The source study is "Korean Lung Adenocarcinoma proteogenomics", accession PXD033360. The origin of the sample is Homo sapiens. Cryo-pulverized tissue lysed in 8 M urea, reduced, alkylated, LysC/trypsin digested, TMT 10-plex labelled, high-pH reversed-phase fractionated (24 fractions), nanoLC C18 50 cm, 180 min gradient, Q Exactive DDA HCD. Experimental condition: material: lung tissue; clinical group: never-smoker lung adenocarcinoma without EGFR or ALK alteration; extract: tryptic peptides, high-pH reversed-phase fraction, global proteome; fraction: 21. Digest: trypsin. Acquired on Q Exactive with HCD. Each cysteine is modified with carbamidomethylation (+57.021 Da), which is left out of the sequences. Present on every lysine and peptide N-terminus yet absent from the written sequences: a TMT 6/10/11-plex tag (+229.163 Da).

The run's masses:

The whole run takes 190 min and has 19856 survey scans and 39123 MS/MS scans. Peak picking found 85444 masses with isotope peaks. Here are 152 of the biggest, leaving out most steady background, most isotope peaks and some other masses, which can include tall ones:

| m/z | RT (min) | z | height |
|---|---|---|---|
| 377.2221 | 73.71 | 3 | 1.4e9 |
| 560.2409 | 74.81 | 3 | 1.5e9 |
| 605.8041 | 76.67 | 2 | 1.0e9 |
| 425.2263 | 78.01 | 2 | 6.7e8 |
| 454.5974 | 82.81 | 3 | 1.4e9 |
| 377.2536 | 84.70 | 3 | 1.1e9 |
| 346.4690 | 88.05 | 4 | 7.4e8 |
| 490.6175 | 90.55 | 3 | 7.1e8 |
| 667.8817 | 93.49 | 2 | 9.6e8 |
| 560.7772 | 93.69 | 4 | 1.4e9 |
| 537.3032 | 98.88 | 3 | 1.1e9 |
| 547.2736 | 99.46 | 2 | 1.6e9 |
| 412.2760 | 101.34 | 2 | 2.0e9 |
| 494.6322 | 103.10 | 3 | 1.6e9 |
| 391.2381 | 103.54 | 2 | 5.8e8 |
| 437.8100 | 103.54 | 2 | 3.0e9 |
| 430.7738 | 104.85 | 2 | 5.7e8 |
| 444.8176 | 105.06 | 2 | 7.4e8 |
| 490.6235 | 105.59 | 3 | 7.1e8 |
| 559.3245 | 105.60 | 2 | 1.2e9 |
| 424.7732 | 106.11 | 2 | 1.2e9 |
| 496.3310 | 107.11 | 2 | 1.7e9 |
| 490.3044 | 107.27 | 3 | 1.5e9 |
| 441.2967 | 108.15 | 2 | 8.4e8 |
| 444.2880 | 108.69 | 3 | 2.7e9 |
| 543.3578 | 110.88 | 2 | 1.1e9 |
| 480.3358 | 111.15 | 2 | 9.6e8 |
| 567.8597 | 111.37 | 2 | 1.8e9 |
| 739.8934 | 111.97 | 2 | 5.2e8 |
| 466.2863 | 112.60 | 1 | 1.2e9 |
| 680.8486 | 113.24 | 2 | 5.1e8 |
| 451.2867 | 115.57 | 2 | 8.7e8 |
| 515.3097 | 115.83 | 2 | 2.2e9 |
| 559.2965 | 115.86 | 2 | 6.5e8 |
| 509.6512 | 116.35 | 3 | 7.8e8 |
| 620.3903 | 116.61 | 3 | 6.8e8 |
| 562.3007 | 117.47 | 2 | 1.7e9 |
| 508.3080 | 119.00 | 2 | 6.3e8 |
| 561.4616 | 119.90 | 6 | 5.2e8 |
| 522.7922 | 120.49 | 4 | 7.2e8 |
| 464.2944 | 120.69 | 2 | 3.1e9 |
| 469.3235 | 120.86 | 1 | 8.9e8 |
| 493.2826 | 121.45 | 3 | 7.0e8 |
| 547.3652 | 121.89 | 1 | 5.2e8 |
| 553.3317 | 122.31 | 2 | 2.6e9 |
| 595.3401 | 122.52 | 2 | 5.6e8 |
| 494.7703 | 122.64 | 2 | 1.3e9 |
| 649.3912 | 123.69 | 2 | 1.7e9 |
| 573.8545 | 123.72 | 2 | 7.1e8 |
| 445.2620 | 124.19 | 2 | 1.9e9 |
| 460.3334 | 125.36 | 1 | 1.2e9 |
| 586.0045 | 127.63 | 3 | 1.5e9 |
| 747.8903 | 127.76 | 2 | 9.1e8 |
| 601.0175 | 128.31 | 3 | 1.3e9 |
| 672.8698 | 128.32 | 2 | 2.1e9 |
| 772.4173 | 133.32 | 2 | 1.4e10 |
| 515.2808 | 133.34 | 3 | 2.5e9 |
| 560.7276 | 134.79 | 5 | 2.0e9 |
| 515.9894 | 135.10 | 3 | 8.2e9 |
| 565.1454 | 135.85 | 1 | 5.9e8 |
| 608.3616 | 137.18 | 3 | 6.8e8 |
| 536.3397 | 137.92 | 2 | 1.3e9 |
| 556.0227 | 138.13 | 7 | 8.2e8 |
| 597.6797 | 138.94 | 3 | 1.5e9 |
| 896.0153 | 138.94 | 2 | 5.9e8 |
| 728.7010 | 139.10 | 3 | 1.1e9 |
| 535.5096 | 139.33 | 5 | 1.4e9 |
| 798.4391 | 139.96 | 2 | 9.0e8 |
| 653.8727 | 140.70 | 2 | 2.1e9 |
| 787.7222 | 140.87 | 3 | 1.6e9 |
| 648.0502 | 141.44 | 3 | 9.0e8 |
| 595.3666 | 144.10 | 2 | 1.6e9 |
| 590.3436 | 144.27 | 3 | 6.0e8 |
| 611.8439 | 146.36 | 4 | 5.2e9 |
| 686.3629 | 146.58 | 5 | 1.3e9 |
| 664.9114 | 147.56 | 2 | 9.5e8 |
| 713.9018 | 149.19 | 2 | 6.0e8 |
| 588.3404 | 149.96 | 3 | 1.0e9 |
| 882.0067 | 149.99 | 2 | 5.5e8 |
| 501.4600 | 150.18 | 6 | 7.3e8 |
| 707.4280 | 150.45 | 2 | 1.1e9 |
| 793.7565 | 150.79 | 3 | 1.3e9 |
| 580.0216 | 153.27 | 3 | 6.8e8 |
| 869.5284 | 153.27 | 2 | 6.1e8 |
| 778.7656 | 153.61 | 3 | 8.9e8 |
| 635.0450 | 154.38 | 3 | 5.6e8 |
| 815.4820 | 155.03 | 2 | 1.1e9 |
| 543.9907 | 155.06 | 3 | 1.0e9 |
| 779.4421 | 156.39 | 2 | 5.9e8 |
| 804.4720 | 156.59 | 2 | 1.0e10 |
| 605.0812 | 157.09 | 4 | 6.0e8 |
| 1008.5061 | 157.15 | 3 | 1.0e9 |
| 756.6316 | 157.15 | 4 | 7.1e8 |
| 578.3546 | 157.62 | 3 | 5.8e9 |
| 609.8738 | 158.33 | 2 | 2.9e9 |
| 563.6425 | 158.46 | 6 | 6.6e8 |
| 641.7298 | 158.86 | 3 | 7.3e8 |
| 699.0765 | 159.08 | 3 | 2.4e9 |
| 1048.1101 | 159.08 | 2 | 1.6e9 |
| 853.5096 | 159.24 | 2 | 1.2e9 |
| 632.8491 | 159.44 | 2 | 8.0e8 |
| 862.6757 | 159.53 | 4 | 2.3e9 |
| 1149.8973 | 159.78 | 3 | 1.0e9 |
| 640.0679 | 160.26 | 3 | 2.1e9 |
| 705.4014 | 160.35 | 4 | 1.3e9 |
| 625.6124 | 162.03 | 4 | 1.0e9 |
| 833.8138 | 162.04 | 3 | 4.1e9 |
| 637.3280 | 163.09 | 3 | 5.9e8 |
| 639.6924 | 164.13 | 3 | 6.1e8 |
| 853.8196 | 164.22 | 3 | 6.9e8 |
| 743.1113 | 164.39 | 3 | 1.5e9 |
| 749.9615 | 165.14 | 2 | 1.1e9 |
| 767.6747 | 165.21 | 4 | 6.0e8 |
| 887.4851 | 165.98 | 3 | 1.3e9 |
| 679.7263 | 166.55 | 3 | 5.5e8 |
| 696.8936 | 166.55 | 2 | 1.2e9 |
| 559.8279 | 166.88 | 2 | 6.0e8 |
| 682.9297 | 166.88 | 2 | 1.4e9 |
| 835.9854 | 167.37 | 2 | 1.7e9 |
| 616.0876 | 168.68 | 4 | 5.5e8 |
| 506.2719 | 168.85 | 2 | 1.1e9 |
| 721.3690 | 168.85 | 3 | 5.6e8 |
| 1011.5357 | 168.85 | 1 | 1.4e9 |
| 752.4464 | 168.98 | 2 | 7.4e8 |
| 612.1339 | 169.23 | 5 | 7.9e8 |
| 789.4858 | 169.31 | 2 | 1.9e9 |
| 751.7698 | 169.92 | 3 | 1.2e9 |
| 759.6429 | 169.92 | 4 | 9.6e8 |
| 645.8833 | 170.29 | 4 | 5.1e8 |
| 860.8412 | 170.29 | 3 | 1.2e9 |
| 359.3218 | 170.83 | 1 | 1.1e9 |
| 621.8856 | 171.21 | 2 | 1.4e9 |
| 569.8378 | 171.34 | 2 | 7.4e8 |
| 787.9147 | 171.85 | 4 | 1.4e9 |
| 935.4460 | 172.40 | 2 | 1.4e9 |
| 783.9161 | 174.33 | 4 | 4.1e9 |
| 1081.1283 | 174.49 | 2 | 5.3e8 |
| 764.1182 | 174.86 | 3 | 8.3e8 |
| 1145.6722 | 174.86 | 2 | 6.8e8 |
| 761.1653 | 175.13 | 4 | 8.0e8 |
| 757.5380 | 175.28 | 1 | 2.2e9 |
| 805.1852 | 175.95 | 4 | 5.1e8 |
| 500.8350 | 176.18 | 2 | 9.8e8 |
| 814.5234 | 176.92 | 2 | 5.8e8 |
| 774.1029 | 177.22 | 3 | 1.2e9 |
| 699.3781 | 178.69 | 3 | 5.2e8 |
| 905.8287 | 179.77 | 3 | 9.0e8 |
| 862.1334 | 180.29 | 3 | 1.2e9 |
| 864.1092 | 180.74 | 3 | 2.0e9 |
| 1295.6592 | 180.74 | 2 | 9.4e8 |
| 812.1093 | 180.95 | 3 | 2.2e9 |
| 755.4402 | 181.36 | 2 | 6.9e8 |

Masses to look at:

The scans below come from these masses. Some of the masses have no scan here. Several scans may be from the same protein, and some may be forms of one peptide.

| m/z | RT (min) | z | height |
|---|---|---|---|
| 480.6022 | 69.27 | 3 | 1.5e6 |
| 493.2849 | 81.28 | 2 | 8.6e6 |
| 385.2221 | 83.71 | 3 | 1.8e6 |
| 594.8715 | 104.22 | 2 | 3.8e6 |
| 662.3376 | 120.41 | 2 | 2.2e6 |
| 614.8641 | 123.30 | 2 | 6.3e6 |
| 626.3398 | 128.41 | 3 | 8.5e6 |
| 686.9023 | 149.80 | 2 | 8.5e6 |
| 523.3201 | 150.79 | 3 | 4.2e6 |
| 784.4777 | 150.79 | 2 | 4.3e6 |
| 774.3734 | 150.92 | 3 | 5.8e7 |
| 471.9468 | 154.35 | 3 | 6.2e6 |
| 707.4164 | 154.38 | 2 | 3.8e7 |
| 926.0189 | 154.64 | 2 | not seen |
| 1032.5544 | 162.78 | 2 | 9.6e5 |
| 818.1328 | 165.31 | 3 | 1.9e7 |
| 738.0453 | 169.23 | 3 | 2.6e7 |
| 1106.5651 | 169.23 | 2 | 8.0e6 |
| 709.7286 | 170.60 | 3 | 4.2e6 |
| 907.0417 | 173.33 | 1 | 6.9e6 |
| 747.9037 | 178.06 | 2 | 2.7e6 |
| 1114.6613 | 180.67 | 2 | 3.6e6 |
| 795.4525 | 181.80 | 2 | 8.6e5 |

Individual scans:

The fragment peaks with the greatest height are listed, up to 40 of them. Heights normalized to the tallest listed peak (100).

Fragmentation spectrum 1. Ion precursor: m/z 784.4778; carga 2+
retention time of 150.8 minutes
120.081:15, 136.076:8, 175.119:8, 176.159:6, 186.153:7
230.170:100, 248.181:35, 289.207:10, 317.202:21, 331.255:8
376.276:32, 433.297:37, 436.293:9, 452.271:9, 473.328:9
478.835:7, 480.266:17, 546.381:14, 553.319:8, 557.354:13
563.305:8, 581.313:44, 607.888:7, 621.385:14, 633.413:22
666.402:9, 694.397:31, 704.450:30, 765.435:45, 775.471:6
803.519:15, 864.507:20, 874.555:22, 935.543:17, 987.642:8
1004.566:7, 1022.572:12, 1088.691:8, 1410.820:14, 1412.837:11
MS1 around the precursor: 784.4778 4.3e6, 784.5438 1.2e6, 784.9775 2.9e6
First choice: SYTIAVASLGK
Confidence in the match: 99%
Runners-up: none
Source protein: Alpha-galactosidase A (GLA, P06280)
Peak identities: 376.276 -> y1, 433.297 -> y2, 546.381 -> y3, 633.413 -> y4, 704.450 -> y5, 803.519 -> y6, 874.555 -> y7, 987.642 -> y8, 1088.691 -> y9, 317.202 -> b1, 480.266 -> b2, 581.313 -> b3, 694.397 -> b4, 765.435 -> b5, 864.507 -> b6, 935.543 -> b7, 1022.572 -> b8, 563.305 -> b3-H2O, 1004.566 -> b8-H2O, 289.207 -> a1, 452.271 -> a2, 553.319 -> a3, 666.402 -> a4, 775.471 -> precursor-H2O 2+, 136.076 -> Y immonium, 230.170 -> tag ion

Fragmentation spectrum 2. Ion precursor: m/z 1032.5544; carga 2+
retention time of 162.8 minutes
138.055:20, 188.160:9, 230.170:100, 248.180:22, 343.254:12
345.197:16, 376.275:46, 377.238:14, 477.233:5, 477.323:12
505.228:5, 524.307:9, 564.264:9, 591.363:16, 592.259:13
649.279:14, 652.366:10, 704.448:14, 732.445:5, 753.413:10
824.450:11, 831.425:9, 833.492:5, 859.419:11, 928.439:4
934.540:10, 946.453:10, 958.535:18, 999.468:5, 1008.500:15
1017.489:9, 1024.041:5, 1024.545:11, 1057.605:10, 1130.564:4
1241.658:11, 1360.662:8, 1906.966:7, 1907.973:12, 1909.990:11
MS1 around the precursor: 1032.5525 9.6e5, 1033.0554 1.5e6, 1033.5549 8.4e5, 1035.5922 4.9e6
First choice: DCSGPLSALTELNTK
Confidence in the match: 99%
Runners-up: none
Source protein: Vesicle transport protein SEC20 (BNIP1, Q12981)
Peak identities: 376.275 -> y1, 477.323 -> y2, 591.363 -> y3, 704.448 -> y4, 833.492 -> y5, 934.540 -> y6, 345.197 -> b1, 505.228 -> b2, 592.259 -> b3, 649.279 -> b4, 859.419 -> b6, 946.453 -> b7, 1017.489 -> b8, 1130.564 -> b9, 1360.662 -> b11, 928.439 -> b7-H2O, 999.468 -> b8-H2O, 477.233 -> a2, 564.264 -> a3, 831.425 -> a6, 1024.041 -> precursor-NH3 2+, 230.170 -> tag ion, 1024.545 -> precursor-NH3 2+ isotope

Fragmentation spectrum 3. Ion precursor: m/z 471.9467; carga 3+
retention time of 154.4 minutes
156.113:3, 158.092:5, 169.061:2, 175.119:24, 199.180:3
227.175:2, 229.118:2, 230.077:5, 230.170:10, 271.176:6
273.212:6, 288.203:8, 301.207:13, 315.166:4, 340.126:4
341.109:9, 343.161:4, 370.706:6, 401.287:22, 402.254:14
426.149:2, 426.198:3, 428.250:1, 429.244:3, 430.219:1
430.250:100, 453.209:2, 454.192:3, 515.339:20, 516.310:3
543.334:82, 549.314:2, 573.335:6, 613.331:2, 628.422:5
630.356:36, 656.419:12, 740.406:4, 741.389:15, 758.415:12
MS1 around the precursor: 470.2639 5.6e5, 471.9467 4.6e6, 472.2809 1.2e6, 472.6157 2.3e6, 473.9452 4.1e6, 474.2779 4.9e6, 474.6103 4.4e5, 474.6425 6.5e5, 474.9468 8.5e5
First choice: AELLQGGDLLR
Confidence in the match: 99%
Runners-up: none
Source protein: Vesicle transport protein SEC20 (BNIP1, Q12981)
Peak identities: 175.119 -> y1, 288.203 -> y2, 401.287 -> y3, 516.310 -> y4, 573.335 -> y5, 630.356 -> y6, 758.415 -> y7, 301.207 -> b1, 430.250 -> b2, 543.334 -> b3, 656.419 -> b4, 158.092 -> y1-NH3, 271.176 -> y2-NH3, 613.331 -> y6-NH3, 740.406 -> y7-H2O, 741.389 -> y7-NH3, 370.706 -> y7-H2O 2+, 273.212 -> a1, 402.254 -> a2, 515.339 -> a3, 628.422 -> a4, 199.180 -> internal LL-CO, 227.175 -> internal LL, 229.118 -> internal DL, 230.077 -> internal GGD, 343.161 -> internal GGDL, 230.170 -> tag ion

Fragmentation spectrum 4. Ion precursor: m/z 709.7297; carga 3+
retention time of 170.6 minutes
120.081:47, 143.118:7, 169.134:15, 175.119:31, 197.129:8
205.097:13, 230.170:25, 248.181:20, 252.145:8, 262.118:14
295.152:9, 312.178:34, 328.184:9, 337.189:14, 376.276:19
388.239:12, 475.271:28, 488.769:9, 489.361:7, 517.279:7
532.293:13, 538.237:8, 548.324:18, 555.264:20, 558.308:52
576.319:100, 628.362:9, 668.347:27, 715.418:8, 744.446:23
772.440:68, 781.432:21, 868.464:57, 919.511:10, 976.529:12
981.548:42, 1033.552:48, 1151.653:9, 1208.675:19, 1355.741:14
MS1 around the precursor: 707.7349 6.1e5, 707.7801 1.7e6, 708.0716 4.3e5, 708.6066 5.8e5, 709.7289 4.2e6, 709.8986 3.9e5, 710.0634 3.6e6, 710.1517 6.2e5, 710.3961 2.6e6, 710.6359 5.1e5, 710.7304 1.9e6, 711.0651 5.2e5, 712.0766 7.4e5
First choice: SASTPVFGGILSLINEHR
Confidence in the match: 99%
Runners-up: none
Source protein: Tripeptidyl-peptidase 1 (TPP1, O14773)
Peak identities: 175.119 -> y1, 312.178 -> y2, 555.264 -> y4, 668.347 -> y5, 781.432 -> y6, 868.464 -> y7, 981.548 -> y8, 1151.653 -> y10, 1208.675 -> y11, 1355.741 -> y12, 388.239 -> b2, 475.271 -> b3, 576.319 -> b4, 772.440 -> b6, 919.511 -> b7, 976.529 -> b8, 1033.552 -> b9, 295.152 -> y2-NH3, 538.237 -> y4-NH3, 558.308 -> b4-H2O, 548.324 -> a4, 744.446 -> a6, 169.134 -> internal PV-CO, 197.129 -> internal PV, 205.097 -> internal FG, 262.118 -> internal FGG, 120.081 -> F immonium, 230.170 -> tag ion

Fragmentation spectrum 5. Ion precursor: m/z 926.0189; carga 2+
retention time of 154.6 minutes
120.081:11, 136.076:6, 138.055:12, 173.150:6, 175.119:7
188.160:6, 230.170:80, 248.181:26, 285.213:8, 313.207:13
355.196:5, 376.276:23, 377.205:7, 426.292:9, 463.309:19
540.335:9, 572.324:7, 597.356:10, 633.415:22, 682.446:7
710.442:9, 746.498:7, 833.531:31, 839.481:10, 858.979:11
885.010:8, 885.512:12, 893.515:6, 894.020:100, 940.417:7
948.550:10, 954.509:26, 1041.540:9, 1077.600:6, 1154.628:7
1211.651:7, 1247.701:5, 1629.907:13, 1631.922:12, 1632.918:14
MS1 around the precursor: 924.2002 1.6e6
First choice: M(ox)LNGLEDSIGLSK
Confidence in the match: 99%
Runners-up: none
Source protein: Leucine-rich PPR motif-containing protein, mitochondrial (LRPPRC, P42704)
Peak identities: 376.276 -> y1, 463.309 -> y2, 633.415 -> y4, 746.498 -> y5, 833.531 -> y6, 948.550 -> y7, 1077.600 -> y8, 1247.701 -> y10, 377.205 -> b1, 426.292 -> b2-CH4SO, 540.335 -> b3-CH4SO, 597.356 -> b4-CH4SO, 710.442 -> b5-CH4SO, 839.481 -> b6-CH4SO, 954.509 -> b7-CH4SO, 1041.540 -> b8-CH4SO, 1154.628 -> b9-CH4SO, 1211.651 -> b10-CH4SO, 894.020 -> precursor-CH4SO 2+, 230.170 -> tag ion

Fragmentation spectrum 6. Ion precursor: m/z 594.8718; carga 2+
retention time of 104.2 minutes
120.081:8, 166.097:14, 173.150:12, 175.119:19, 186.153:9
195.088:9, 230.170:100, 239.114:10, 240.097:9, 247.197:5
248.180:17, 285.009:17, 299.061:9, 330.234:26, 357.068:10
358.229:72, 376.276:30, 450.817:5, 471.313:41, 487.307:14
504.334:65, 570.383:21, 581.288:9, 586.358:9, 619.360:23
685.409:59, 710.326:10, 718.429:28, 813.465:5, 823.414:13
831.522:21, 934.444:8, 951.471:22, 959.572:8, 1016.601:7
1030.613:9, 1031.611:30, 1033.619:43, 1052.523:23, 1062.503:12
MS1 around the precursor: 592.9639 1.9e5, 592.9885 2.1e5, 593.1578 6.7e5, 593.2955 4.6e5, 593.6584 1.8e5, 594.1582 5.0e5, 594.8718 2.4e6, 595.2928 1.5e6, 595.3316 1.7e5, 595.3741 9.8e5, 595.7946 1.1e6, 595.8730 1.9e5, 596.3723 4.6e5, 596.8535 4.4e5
First choice: QLVDAGK
Confidence in the match: 98%
Runners-up: none
Source protein: Leucine-rich PPR motif-containing protein, mitochondrial (LRPPRC, P42704)
Peak identities: 376.276 -> y1, 504.334 -> y3, 619.360 -> y4, 718.429 -> y5, 358.229 -> b1, 471.313 -> b2, 570.383 -> b3, 685.409 -> b4, 813.465 -> b6, 487.307 -> y3-NH3, 330.234 -> a1, 586.358 -> precursor-NH3 2+, 230.170 -> tag ion

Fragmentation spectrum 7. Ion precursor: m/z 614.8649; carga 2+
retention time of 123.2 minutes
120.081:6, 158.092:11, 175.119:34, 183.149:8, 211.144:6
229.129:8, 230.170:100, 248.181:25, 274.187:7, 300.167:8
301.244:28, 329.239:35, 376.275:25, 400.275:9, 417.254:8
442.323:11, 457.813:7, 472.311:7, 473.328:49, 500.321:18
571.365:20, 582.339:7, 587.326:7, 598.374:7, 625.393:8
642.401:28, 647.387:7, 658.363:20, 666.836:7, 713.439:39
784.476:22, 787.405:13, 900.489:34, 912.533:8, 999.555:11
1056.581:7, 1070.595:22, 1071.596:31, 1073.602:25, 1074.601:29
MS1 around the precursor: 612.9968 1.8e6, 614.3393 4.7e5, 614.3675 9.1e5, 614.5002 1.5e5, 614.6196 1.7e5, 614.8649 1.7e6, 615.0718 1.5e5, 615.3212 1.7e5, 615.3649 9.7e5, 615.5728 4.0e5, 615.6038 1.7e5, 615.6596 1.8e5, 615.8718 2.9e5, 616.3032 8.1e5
First choice: VLEAAAQAAR
Confidence in the match: 99%
Runners-up: none
Source protein: Exosome complex component RRP41 (EXOSC4, Q9NPD3)
Peak identities: 175.119 -> y1, 587.326 -> y6, 658.363 -> y7, 787.405 -> y8, 900.489 -> y9, 329.239 -> b1, 442.323 -> b2, 571.365 -> b3, 642.401 -> b4, 713.439 -> b5, 784.476 -> b6, 912.533 -> b7, 158.092 -> y1-NH3, 229.129 -> y2-NH3, 300.167 -> y3-NH3, 301.244 -> a1, 230.170 -> tag ion

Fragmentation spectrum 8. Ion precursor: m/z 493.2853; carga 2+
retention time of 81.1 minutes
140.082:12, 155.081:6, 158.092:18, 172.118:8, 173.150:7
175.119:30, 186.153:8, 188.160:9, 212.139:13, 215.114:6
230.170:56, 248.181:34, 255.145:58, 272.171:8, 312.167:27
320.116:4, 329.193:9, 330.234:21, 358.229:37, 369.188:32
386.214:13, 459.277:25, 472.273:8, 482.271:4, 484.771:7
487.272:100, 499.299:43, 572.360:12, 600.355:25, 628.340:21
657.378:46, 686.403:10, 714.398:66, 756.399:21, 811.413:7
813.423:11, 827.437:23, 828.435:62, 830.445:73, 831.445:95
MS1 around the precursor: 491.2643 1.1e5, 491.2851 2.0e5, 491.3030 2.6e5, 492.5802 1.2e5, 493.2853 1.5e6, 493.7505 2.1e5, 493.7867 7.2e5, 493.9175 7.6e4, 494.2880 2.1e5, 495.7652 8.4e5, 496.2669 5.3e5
First choice: QEIGGPR
Confidence in the match: 99%
Runners-up: none
Source protein: Alpha-galactosidase A (GLA, P06280)
Peak identities: 175.119 -> y1, 272.171 -> y2, 329.193 -> y3, 386.214 -> y4, 499.299 -> y5, 628.340 -> y6, 358.229 -> b1, 487.272 -> b2, 600.355 -> b3, 657.378 -> b4, 714.398 -> b5, 158.092 -> y1-NH3, 255.145 -> y2-NH3, 312.167 -> y3-NH3, 369.188 -> y4-NH3, 482.271 -> y5-NH3, 330.234 -> a1, 459.277 -> a2, 572.360 -> a3, 686.403 -> a5, 484.771 -> precursor-NH3 2+, 155.081 -> internal GP, 230.170 -> tag ion

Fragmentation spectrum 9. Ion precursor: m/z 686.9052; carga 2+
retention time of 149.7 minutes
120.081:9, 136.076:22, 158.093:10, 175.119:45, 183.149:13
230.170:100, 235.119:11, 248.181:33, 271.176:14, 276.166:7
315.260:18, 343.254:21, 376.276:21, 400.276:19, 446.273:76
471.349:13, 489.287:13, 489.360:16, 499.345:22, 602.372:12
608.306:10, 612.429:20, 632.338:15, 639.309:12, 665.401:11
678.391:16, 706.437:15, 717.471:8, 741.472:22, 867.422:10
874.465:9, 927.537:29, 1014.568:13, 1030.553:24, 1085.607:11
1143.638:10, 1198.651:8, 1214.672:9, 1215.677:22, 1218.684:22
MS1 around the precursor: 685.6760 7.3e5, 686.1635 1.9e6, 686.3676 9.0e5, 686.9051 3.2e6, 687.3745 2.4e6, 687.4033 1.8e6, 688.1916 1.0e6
First choice: LGVLEADSAIR
Confidence in the match: 99%
Runners-up: none
Source protein: UPF0696 protein C11orf68 (C11orf68, Q9H3H3)
Peak identities: 175.119 -> y1, 446.273 -> y4, 632.338 -> y6, 874.465 -> y8, 1030.553 -> y10, 343.254 -> b1, 400.276 -> b2, 499.345 -> b3, 612.429 -> b4, 741.472 -> b5, 927.537 -> b7, 1014.568 -> b8, 1085.607 -> b9, 158.093 -> y1-NH3, 271.176 -> y2-NH3, 315.260 -> a1, 471.349 -> a3, 678.391 -> precursor-NH3 2+, 230.170 -> tag ion

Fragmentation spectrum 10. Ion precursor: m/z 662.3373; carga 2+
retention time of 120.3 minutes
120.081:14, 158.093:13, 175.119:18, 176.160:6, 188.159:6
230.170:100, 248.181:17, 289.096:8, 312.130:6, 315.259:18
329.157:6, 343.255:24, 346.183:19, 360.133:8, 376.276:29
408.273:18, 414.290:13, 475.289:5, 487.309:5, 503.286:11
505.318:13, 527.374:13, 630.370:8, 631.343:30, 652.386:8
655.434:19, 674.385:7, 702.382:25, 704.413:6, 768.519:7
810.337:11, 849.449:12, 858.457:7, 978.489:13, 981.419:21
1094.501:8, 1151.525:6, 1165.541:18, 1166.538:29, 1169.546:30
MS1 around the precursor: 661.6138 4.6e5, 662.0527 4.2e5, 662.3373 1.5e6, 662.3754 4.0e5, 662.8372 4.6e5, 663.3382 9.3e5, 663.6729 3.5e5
First choice: LCQAFENGR
Confidence in the match: 99%
Runners-up: none
Source protein: GEM-interacting protein (GMIP, Q9P107)
Peak identities: 175.119 -> y1, 346.183 -> y3, 981.419 -> y8, 343.255 -> b1, 503.286 -> b2, 631.343 -> b3, 702.382 -> b4, 849.449 -> b5, 978.489 -> b6, 158.093 -> y1-NH3, 329.157 -> y3-NH3, 315.259 -> a1, 475.289 -> a2, 674.385 -> a4, 360.133 -> internal CQA, 120.081 -> F immonium, 230.170 -> tag ion

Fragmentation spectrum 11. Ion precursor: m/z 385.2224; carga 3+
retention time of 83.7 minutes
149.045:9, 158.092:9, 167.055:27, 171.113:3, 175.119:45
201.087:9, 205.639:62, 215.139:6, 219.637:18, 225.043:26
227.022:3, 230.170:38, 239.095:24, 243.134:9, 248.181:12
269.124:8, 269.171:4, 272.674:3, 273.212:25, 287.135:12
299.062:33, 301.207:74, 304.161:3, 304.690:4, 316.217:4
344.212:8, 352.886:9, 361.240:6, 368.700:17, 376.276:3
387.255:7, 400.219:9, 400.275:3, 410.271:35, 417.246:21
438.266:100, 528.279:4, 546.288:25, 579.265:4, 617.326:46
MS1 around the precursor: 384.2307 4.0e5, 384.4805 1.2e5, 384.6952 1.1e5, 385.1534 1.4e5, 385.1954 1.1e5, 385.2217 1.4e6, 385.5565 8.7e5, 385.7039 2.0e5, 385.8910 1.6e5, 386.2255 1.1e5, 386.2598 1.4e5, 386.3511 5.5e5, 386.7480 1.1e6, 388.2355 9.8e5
First choice: AHVAELER
Confidence in the match: 99%
Runners-up: none
Source protein: Chondroitin sulfate synthase 2 (CHPF, Q8IZ52)
Peak identities: 175.119 -> y1, 304.161 -> y2, 417.246 -> y3, 546.288 -> y4, 617.326 -> y5, 301.207 -> b1, 438.266 -> b2, 219.637 -> b2 2+, 269.171 -> b3 2+, 304.690 -> b4 2+, 158.092 -> y1-NH3, 287.135 -> y2-NH3, 400.219 -> y3-NH3, 528.279 -> y4-H2O, 273.212 -> a1, 410.271 -> a2, 171.113 -> internal VA, 201.087 -> internal AE, 215.139 -> internal EL-CO, 243.134 -> internal EL, 230.170 -> tag ion

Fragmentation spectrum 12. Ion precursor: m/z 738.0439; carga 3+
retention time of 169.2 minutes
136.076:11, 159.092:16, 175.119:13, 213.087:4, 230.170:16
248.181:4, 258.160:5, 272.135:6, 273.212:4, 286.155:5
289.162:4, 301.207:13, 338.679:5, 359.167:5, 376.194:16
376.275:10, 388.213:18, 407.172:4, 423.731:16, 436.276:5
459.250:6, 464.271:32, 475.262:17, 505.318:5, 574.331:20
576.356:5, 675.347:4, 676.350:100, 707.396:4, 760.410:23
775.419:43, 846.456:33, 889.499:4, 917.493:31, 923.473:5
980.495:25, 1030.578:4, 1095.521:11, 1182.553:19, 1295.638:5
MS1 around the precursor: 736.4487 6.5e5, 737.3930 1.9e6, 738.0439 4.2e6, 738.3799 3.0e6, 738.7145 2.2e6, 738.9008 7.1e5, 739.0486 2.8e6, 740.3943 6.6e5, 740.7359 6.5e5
First choice: AYPDVAALSDGYWVVSNR
Confidence in the match: 99%
Runners-up: none
Source protein: Tripeptidyl-peptidase 1 (TPP1, O14773)
Peak identities: 175.119 -> y1, 289.162 -> y2, 376.194 -> y3, 475.262 -> y4, 574.331 -> y5, 760.410 -> y6, 923.473 -> y7, 980.495 -> y8, 1095.521 -> y9, 1182.553 -> y10, 1295.638 -> y11, 301.207 -> b1, 464.271 -> b2, 676.350 -> b4, 775.419 -> b5, 846.456 -> b6, 917.493 -> b7, 1030.578 -> b8, 272.135 -> y2-NH3, 359.167 -> y3-NH3, 273.212 -> a1, 436.276 -> a2, 889.499 -> a7, 213.087 -> internal PD, 258.160 -> internal WV-CO, 286.155 -> internal WV, 407.172 -> internal GYW, 136.076 -> Y immonium, 159.092 -> W immonium, 230.170 -> tag ion

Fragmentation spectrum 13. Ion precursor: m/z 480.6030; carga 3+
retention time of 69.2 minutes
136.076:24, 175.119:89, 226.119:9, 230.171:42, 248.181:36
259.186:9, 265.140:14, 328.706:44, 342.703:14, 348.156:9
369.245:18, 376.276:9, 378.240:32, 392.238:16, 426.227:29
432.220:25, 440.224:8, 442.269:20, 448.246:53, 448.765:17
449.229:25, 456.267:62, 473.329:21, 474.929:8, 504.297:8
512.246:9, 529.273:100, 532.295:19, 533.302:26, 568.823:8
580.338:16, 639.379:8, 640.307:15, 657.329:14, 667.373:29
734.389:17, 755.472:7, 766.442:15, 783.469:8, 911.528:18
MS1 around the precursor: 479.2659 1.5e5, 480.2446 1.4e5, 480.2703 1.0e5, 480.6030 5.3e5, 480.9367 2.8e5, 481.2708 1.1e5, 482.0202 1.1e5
First choice: RPNSVQPGAER
Confidence in the match: 99%
Runners-up: none
Source protein: Chondroitin sulfate synthase 2 (CHPF, Q8IZ52)
Peak identities: 175.119 -> y1, 432.220 -> y4, 529.273 -> y5, 265.140 -> y5 2+, 657.329 -> y6, 342.703 -> b4 2+, 783.469 -> b5, 392.238 -> b5 2+, 911.528 -> b6, 456.267 -> b6 2+, 533.302 -> b8 2+, 568.823 -> b9 2+, 512.246 -> y5-NH3, 640.307 -> y6-NH3, 580.338 -> b3-NH3, 667.373 -> b4-NH3, 766.442 -> b5-NH3, 755.472 -> a5, 474.929 -> precursor-NH3 3+, 226.119 -> internal QP, 230.171 -> tag ion

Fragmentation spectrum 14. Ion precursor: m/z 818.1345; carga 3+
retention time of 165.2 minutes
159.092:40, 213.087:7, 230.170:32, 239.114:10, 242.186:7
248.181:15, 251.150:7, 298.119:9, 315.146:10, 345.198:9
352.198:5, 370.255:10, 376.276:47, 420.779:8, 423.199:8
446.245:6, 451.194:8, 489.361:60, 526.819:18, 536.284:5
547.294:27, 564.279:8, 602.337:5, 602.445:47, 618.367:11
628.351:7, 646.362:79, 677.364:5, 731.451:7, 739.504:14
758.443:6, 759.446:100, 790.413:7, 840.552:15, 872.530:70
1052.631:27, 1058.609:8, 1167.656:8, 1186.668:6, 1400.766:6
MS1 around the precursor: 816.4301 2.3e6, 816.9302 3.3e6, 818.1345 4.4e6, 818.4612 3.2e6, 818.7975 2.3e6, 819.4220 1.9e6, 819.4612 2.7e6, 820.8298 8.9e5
First choice: DTTVIIWQVDPDTHLLK
Confidence in the match: 99%
Runners-up: none
Source protein: WD repeat-containing protein 26 (WDR26, Q9H7D7)
Peak identities: 376.276 -> y1, 489.361 -> y2, 602.445 -> y3, 739.504 -> y4, 370.255 -> y4 2+, 840.552 -> y5, 420.779 -> y5 2+, 1052.631 -> y7, 526.819 -> y7 2+, 1167.656 -> y8, 345.198 -> b1, 446.245 -> b2, 547.294 -> b3, 646.362 -> b4, 759.446 -> b5, 872.530 -> b6, 1058.609 -> b7, 1186.668 -> b8, 1400.766 -> b10, 628.351 -> b4-H2O, 618.367 -> a4, 731.451 -> a5, 213.087 -> internal DP, 239.114 -> internal TH, 251.150 -> internal HL, 315.146 -> internal WQ, 352.198 -> internal THL, 451.194 -> internal PDTH, 564.279 -> internal PDTHL, 677.364 -> internal PDTHLL, 159.092 -> W immonium, 230.170 -> tag ion

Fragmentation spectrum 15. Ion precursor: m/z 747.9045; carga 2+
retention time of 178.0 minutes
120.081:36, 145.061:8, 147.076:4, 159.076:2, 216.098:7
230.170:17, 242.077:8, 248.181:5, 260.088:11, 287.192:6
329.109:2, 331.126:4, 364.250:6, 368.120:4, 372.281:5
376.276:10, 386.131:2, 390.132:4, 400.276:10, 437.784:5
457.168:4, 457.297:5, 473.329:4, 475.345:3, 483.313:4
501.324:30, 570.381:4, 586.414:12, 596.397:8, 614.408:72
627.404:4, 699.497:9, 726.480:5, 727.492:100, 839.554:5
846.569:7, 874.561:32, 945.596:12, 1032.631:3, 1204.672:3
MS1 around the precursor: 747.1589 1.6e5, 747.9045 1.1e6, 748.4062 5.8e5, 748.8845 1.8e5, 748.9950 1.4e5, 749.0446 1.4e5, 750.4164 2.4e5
First choice: GLTLLFASGDSGAG
Confidence in the match: 99%
Runners-up: none
Source protein: Tripeptidyl-peptidase 1 (TPP1, O14773)
Peak identities: 147.076 -> y2, 287.192 -> b1, 400.276 -> b2, 501.324 -> b3, 614.408 -> b4, 727.492 -> b5, 874.561 -> b6, 945.596 -> b7, 1032.631 -> b8, 1204.672 -> b10, 483.313 -> b3-H2O, 596.397 -> b4-H2O, 372.281 -> a2, 473.329 -> a3, 586.414 -> a4, 699.497 -> a5, 846.569 -> a6, 145.061 -> internal SG, 159.076 -> internal AS, 216.098 -> internal ASG, 242.077 -> internal SGD-H2O, 260.088 -> internal SGD, 331.126 -> internal ASGD, 120.081 -> F immonium, 230.170 -> tag ion

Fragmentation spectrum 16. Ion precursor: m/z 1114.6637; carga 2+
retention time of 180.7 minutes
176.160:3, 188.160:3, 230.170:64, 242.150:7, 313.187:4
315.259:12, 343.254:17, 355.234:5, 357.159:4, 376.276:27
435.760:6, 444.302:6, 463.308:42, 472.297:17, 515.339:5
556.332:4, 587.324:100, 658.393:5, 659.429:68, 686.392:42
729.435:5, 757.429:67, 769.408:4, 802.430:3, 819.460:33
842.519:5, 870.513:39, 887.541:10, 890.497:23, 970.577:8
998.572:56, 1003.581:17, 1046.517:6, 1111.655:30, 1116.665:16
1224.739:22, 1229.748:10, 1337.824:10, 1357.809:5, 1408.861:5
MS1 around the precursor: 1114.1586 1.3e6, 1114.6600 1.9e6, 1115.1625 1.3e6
First choice: LEDVALQILLACPVSK with an M+1 precursor
Confidence in the match: 99%
Runners-up: none
Source protein: Leucine-rich PPR motif-containing protein, mitochondrial (LRPPRC, P42704)
Peak identities: 376.276 -> y1, 463.308 -> y2, 659.429 -> y4, 819.460 -> y5, 890.497 -> y6, 1003.581 -> y7, 1116.665 -> y8, 1229.748 -> y9, 1357.809 -> y10, 343.254 -> b1, 472.297 -> b2, 587.324 -> b3, 686.392 -> b4, 757.429 -> b5, 870.513 -> b6, 998.572 -> b7, 1111.655 -> b8, 1224.739 -> b9, 1337.824 -> b10, 1408.861 -> b11, 802.430 -> y5-NH3, 315.259 -> a1, 444.302 -> a2, 658.393 -> a4, 729.435 -> a5, 842.519 -> a6, 970.577 -> a7, 242.150 -> internal LQ, 313.187 -> internal ALQ, 355.234 -> internal LQI, 357.159 -> internal CPV, 230.170 -> tag ion

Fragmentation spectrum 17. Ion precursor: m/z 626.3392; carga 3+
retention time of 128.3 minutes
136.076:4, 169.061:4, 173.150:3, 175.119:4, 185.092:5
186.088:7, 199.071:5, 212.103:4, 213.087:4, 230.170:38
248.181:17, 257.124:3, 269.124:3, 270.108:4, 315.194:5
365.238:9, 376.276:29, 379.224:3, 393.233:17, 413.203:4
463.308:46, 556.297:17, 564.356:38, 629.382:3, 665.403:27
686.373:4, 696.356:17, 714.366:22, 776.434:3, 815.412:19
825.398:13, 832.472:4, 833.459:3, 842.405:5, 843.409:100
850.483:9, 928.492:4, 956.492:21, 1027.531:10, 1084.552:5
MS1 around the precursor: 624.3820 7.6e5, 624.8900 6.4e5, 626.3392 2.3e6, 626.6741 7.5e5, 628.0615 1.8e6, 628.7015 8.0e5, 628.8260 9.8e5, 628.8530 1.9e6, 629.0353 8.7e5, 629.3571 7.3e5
First choice: YYASEIAGQTTSK
Confidence in the match: 99%
Runners-up: none
Source protein: Short/branched chain specific acyl-CoA dehydrogenase, mitochondrial (ACADSB, P45954)
Peak identities: 376.276 -> y1, 463.308 -> y2, 564.356 -> y3, 665.403 -> y4, 850.483 -> y6, 393.233 -> b1, 556.297 -> b2, 714.366 -> b4, 843.409 -> b5, 956.492 -> b6, 1027.531 -> b7, 1084.552 -> b8, 776.434 -> y5-NH3, 832.472 -> y6-H2O, 833.459 -> y6-NH3, 696.356 -> b4-H2O, 825.398 -> b5-H2O, 365.238 -> a1, 686.373 -> a4, 815.412 -> a5, 928.492 -> a6, 186.088 -> internal GQ, 257.124 -> internal AGQ, 136.076 -> Y immonium, 230.170 -> tag ion

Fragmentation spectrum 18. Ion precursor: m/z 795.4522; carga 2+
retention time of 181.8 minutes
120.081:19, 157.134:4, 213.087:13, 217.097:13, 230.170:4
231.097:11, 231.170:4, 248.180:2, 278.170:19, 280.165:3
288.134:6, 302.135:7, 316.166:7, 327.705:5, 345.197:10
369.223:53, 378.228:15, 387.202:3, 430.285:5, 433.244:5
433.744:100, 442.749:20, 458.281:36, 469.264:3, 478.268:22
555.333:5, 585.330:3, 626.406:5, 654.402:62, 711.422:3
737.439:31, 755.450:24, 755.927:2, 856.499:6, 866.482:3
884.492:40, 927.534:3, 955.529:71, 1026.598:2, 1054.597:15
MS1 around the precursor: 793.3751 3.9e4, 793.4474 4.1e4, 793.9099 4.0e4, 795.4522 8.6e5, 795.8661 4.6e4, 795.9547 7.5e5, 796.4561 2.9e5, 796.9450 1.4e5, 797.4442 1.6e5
First choice: DLPVTEAVFSALV
Confidence in the match: 99%
Runners-up: none
Source protein: Leucine-rich PPR motif-containing protein, mitochondrial (LRPPRC, P42704)
Peak identities: 231.170 -> y2, 345.197 -> b1, 458.281 -> b2, 555.333 -> b3, 654.402 -> b4, 755.450 -> b5, 884.492 -> b6, 955.529 -> b7, 1054.597 -> b8, 737.439 -> b5-H2O, 866.482 -> b6-H2O, 430.285 -> a2, 626.406 -> a4, 856.499 -> a6, 927.534 -> a7, 1026.598 -> a8, 213.087 -> internal TE-H2O, 231.097 -> internal TE, 302.135 -> internal TEA, 120.081 -> F immonium, 230.170 -> tag ion

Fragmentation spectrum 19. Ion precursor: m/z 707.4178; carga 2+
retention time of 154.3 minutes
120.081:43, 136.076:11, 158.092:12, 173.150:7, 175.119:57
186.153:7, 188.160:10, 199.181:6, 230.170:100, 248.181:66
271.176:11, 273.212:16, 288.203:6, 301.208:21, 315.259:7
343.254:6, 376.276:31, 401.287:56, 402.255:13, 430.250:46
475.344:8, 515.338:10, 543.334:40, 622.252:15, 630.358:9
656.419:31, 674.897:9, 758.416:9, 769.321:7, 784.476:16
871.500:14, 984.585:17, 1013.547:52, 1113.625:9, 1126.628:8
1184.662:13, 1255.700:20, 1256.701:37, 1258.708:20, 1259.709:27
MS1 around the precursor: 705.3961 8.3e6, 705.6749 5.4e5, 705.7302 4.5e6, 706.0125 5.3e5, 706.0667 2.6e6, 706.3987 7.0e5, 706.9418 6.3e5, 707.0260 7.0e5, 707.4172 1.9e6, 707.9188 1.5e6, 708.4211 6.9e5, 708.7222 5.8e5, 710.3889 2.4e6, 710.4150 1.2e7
Same neutral mass as scan 3, in a different charge state and at about the same time. Recurring here: that scan's b2, b3, b4, y1, y2, y3, y6 and y7.
First choice: AELLQGGDLLR
Confidence in the match: 99%
Runners-up: none
Source protein: Vesicle transport protein SEC20 (BNIP1, Q12981)
Peak identities: 175.119 -> y1, 288.203 -> y2, 401.287 -> y3, 630.358 -> y6, 758.416 -> y7, 871.500 -> y8, 984.585 -> y9, 1113.625 -> y10, 301.208 -> b1, 430.250 -> b2, 543.334 -> b3, 656.419 -> b4, 784.476 -> b5, 1013.547 -> b8, 1126.628 -> b9, 158.092 -> y1-NH3, 271.176 -> y2-NH3, 273.212 -> a1, 402.255 -> a2, 515.338 -> a3, 230.170 -> tag ion

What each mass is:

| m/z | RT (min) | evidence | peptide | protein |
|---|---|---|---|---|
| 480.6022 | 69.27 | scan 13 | RPNSVQPGAER | CHPF |
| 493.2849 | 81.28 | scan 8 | QEIGGPR | GLA |
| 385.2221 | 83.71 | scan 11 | AHVAELER | CHPF |
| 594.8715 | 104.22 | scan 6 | QLVDAGK | LRPPRC |
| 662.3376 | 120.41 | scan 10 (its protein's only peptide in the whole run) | LCQAFENGR | GMIP (rests on one peptide) |
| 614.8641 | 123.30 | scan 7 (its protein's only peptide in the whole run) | VLEAAAQAAR | EXOSC4 (rests on one peptide) |
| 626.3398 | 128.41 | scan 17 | YYASEIAGQTTSK | ACADSB |
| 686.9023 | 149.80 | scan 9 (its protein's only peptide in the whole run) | LGVLEADSAIR | C11orf68 (rests on one peptide) |
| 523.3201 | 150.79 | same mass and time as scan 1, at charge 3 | SYTIAVASLGK | GLA |
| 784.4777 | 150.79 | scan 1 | SYTIAVASLGK | GLA |
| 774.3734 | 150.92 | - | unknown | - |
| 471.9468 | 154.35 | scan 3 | AELLQGGDLLR | BNIP1 |
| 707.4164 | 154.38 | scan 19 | AELLQGGDLLR | BNIP1 |
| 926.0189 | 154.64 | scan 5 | M(ox)LNGLEDSIGLSK | LRPPRC |
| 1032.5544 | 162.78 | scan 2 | DCSGPLSALTELNTK | BNIP1 |
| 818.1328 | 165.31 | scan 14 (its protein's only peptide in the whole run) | DTTVIIWQVDPDTHLLK | WDR26 (rests on one peptide) |
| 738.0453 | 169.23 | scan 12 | AYPDVAALSDGYWVVSNR | TPP1 |
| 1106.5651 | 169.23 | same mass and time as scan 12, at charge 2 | AYPDVAALSDGYWVVSNR | TPP1 |
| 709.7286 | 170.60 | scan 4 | SASTPVFGGILSLINEHR | TPP1 |
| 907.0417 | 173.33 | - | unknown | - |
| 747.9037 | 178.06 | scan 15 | GLTLLFASGDSGAG | TPP1 |
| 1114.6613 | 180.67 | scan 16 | LEDVALQILLACPVSK with an M+1 precursor | LRPPRC |
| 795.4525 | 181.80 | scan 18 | DLPVTEAVFSALV | LRPPRC |

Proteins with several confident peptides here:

- Scans 1 and 8: 2 peptides of Alpha-galactosidase A (GLA, P06280). These scans cover residues 357-374 of its 429 residues.
- Scans 2, 3 and 19: 2 peptides of Vesicle transport protein SEC20 (BNIP1, Q12981). These scans cover residues 32-46 and 112-122 of its 228 residues.
- Scans 4, 12 and 15: 3 peptides of Tripeptidyl-peptidase 1 (TPP1, O14773). These scans cover residues 351-364, 448-465 and 475-492 of its 563 residues.
- Scans 5, 6, 16 and 18: 4 peptides of Leucine-rich PPR motif-containing protein, mitochondrial (LRPPRC, P42704). These scans cover residues 227-239, 350-365, 1164-1176 and 1260-1266 of its 1394 residues.
- Scans 11 and 13: 2 peptides of Chondroitin sulfate synthase 2 (CHPF, Q8IZ52). These scans cover residues 61-71 and 568-575 of its 775 residues.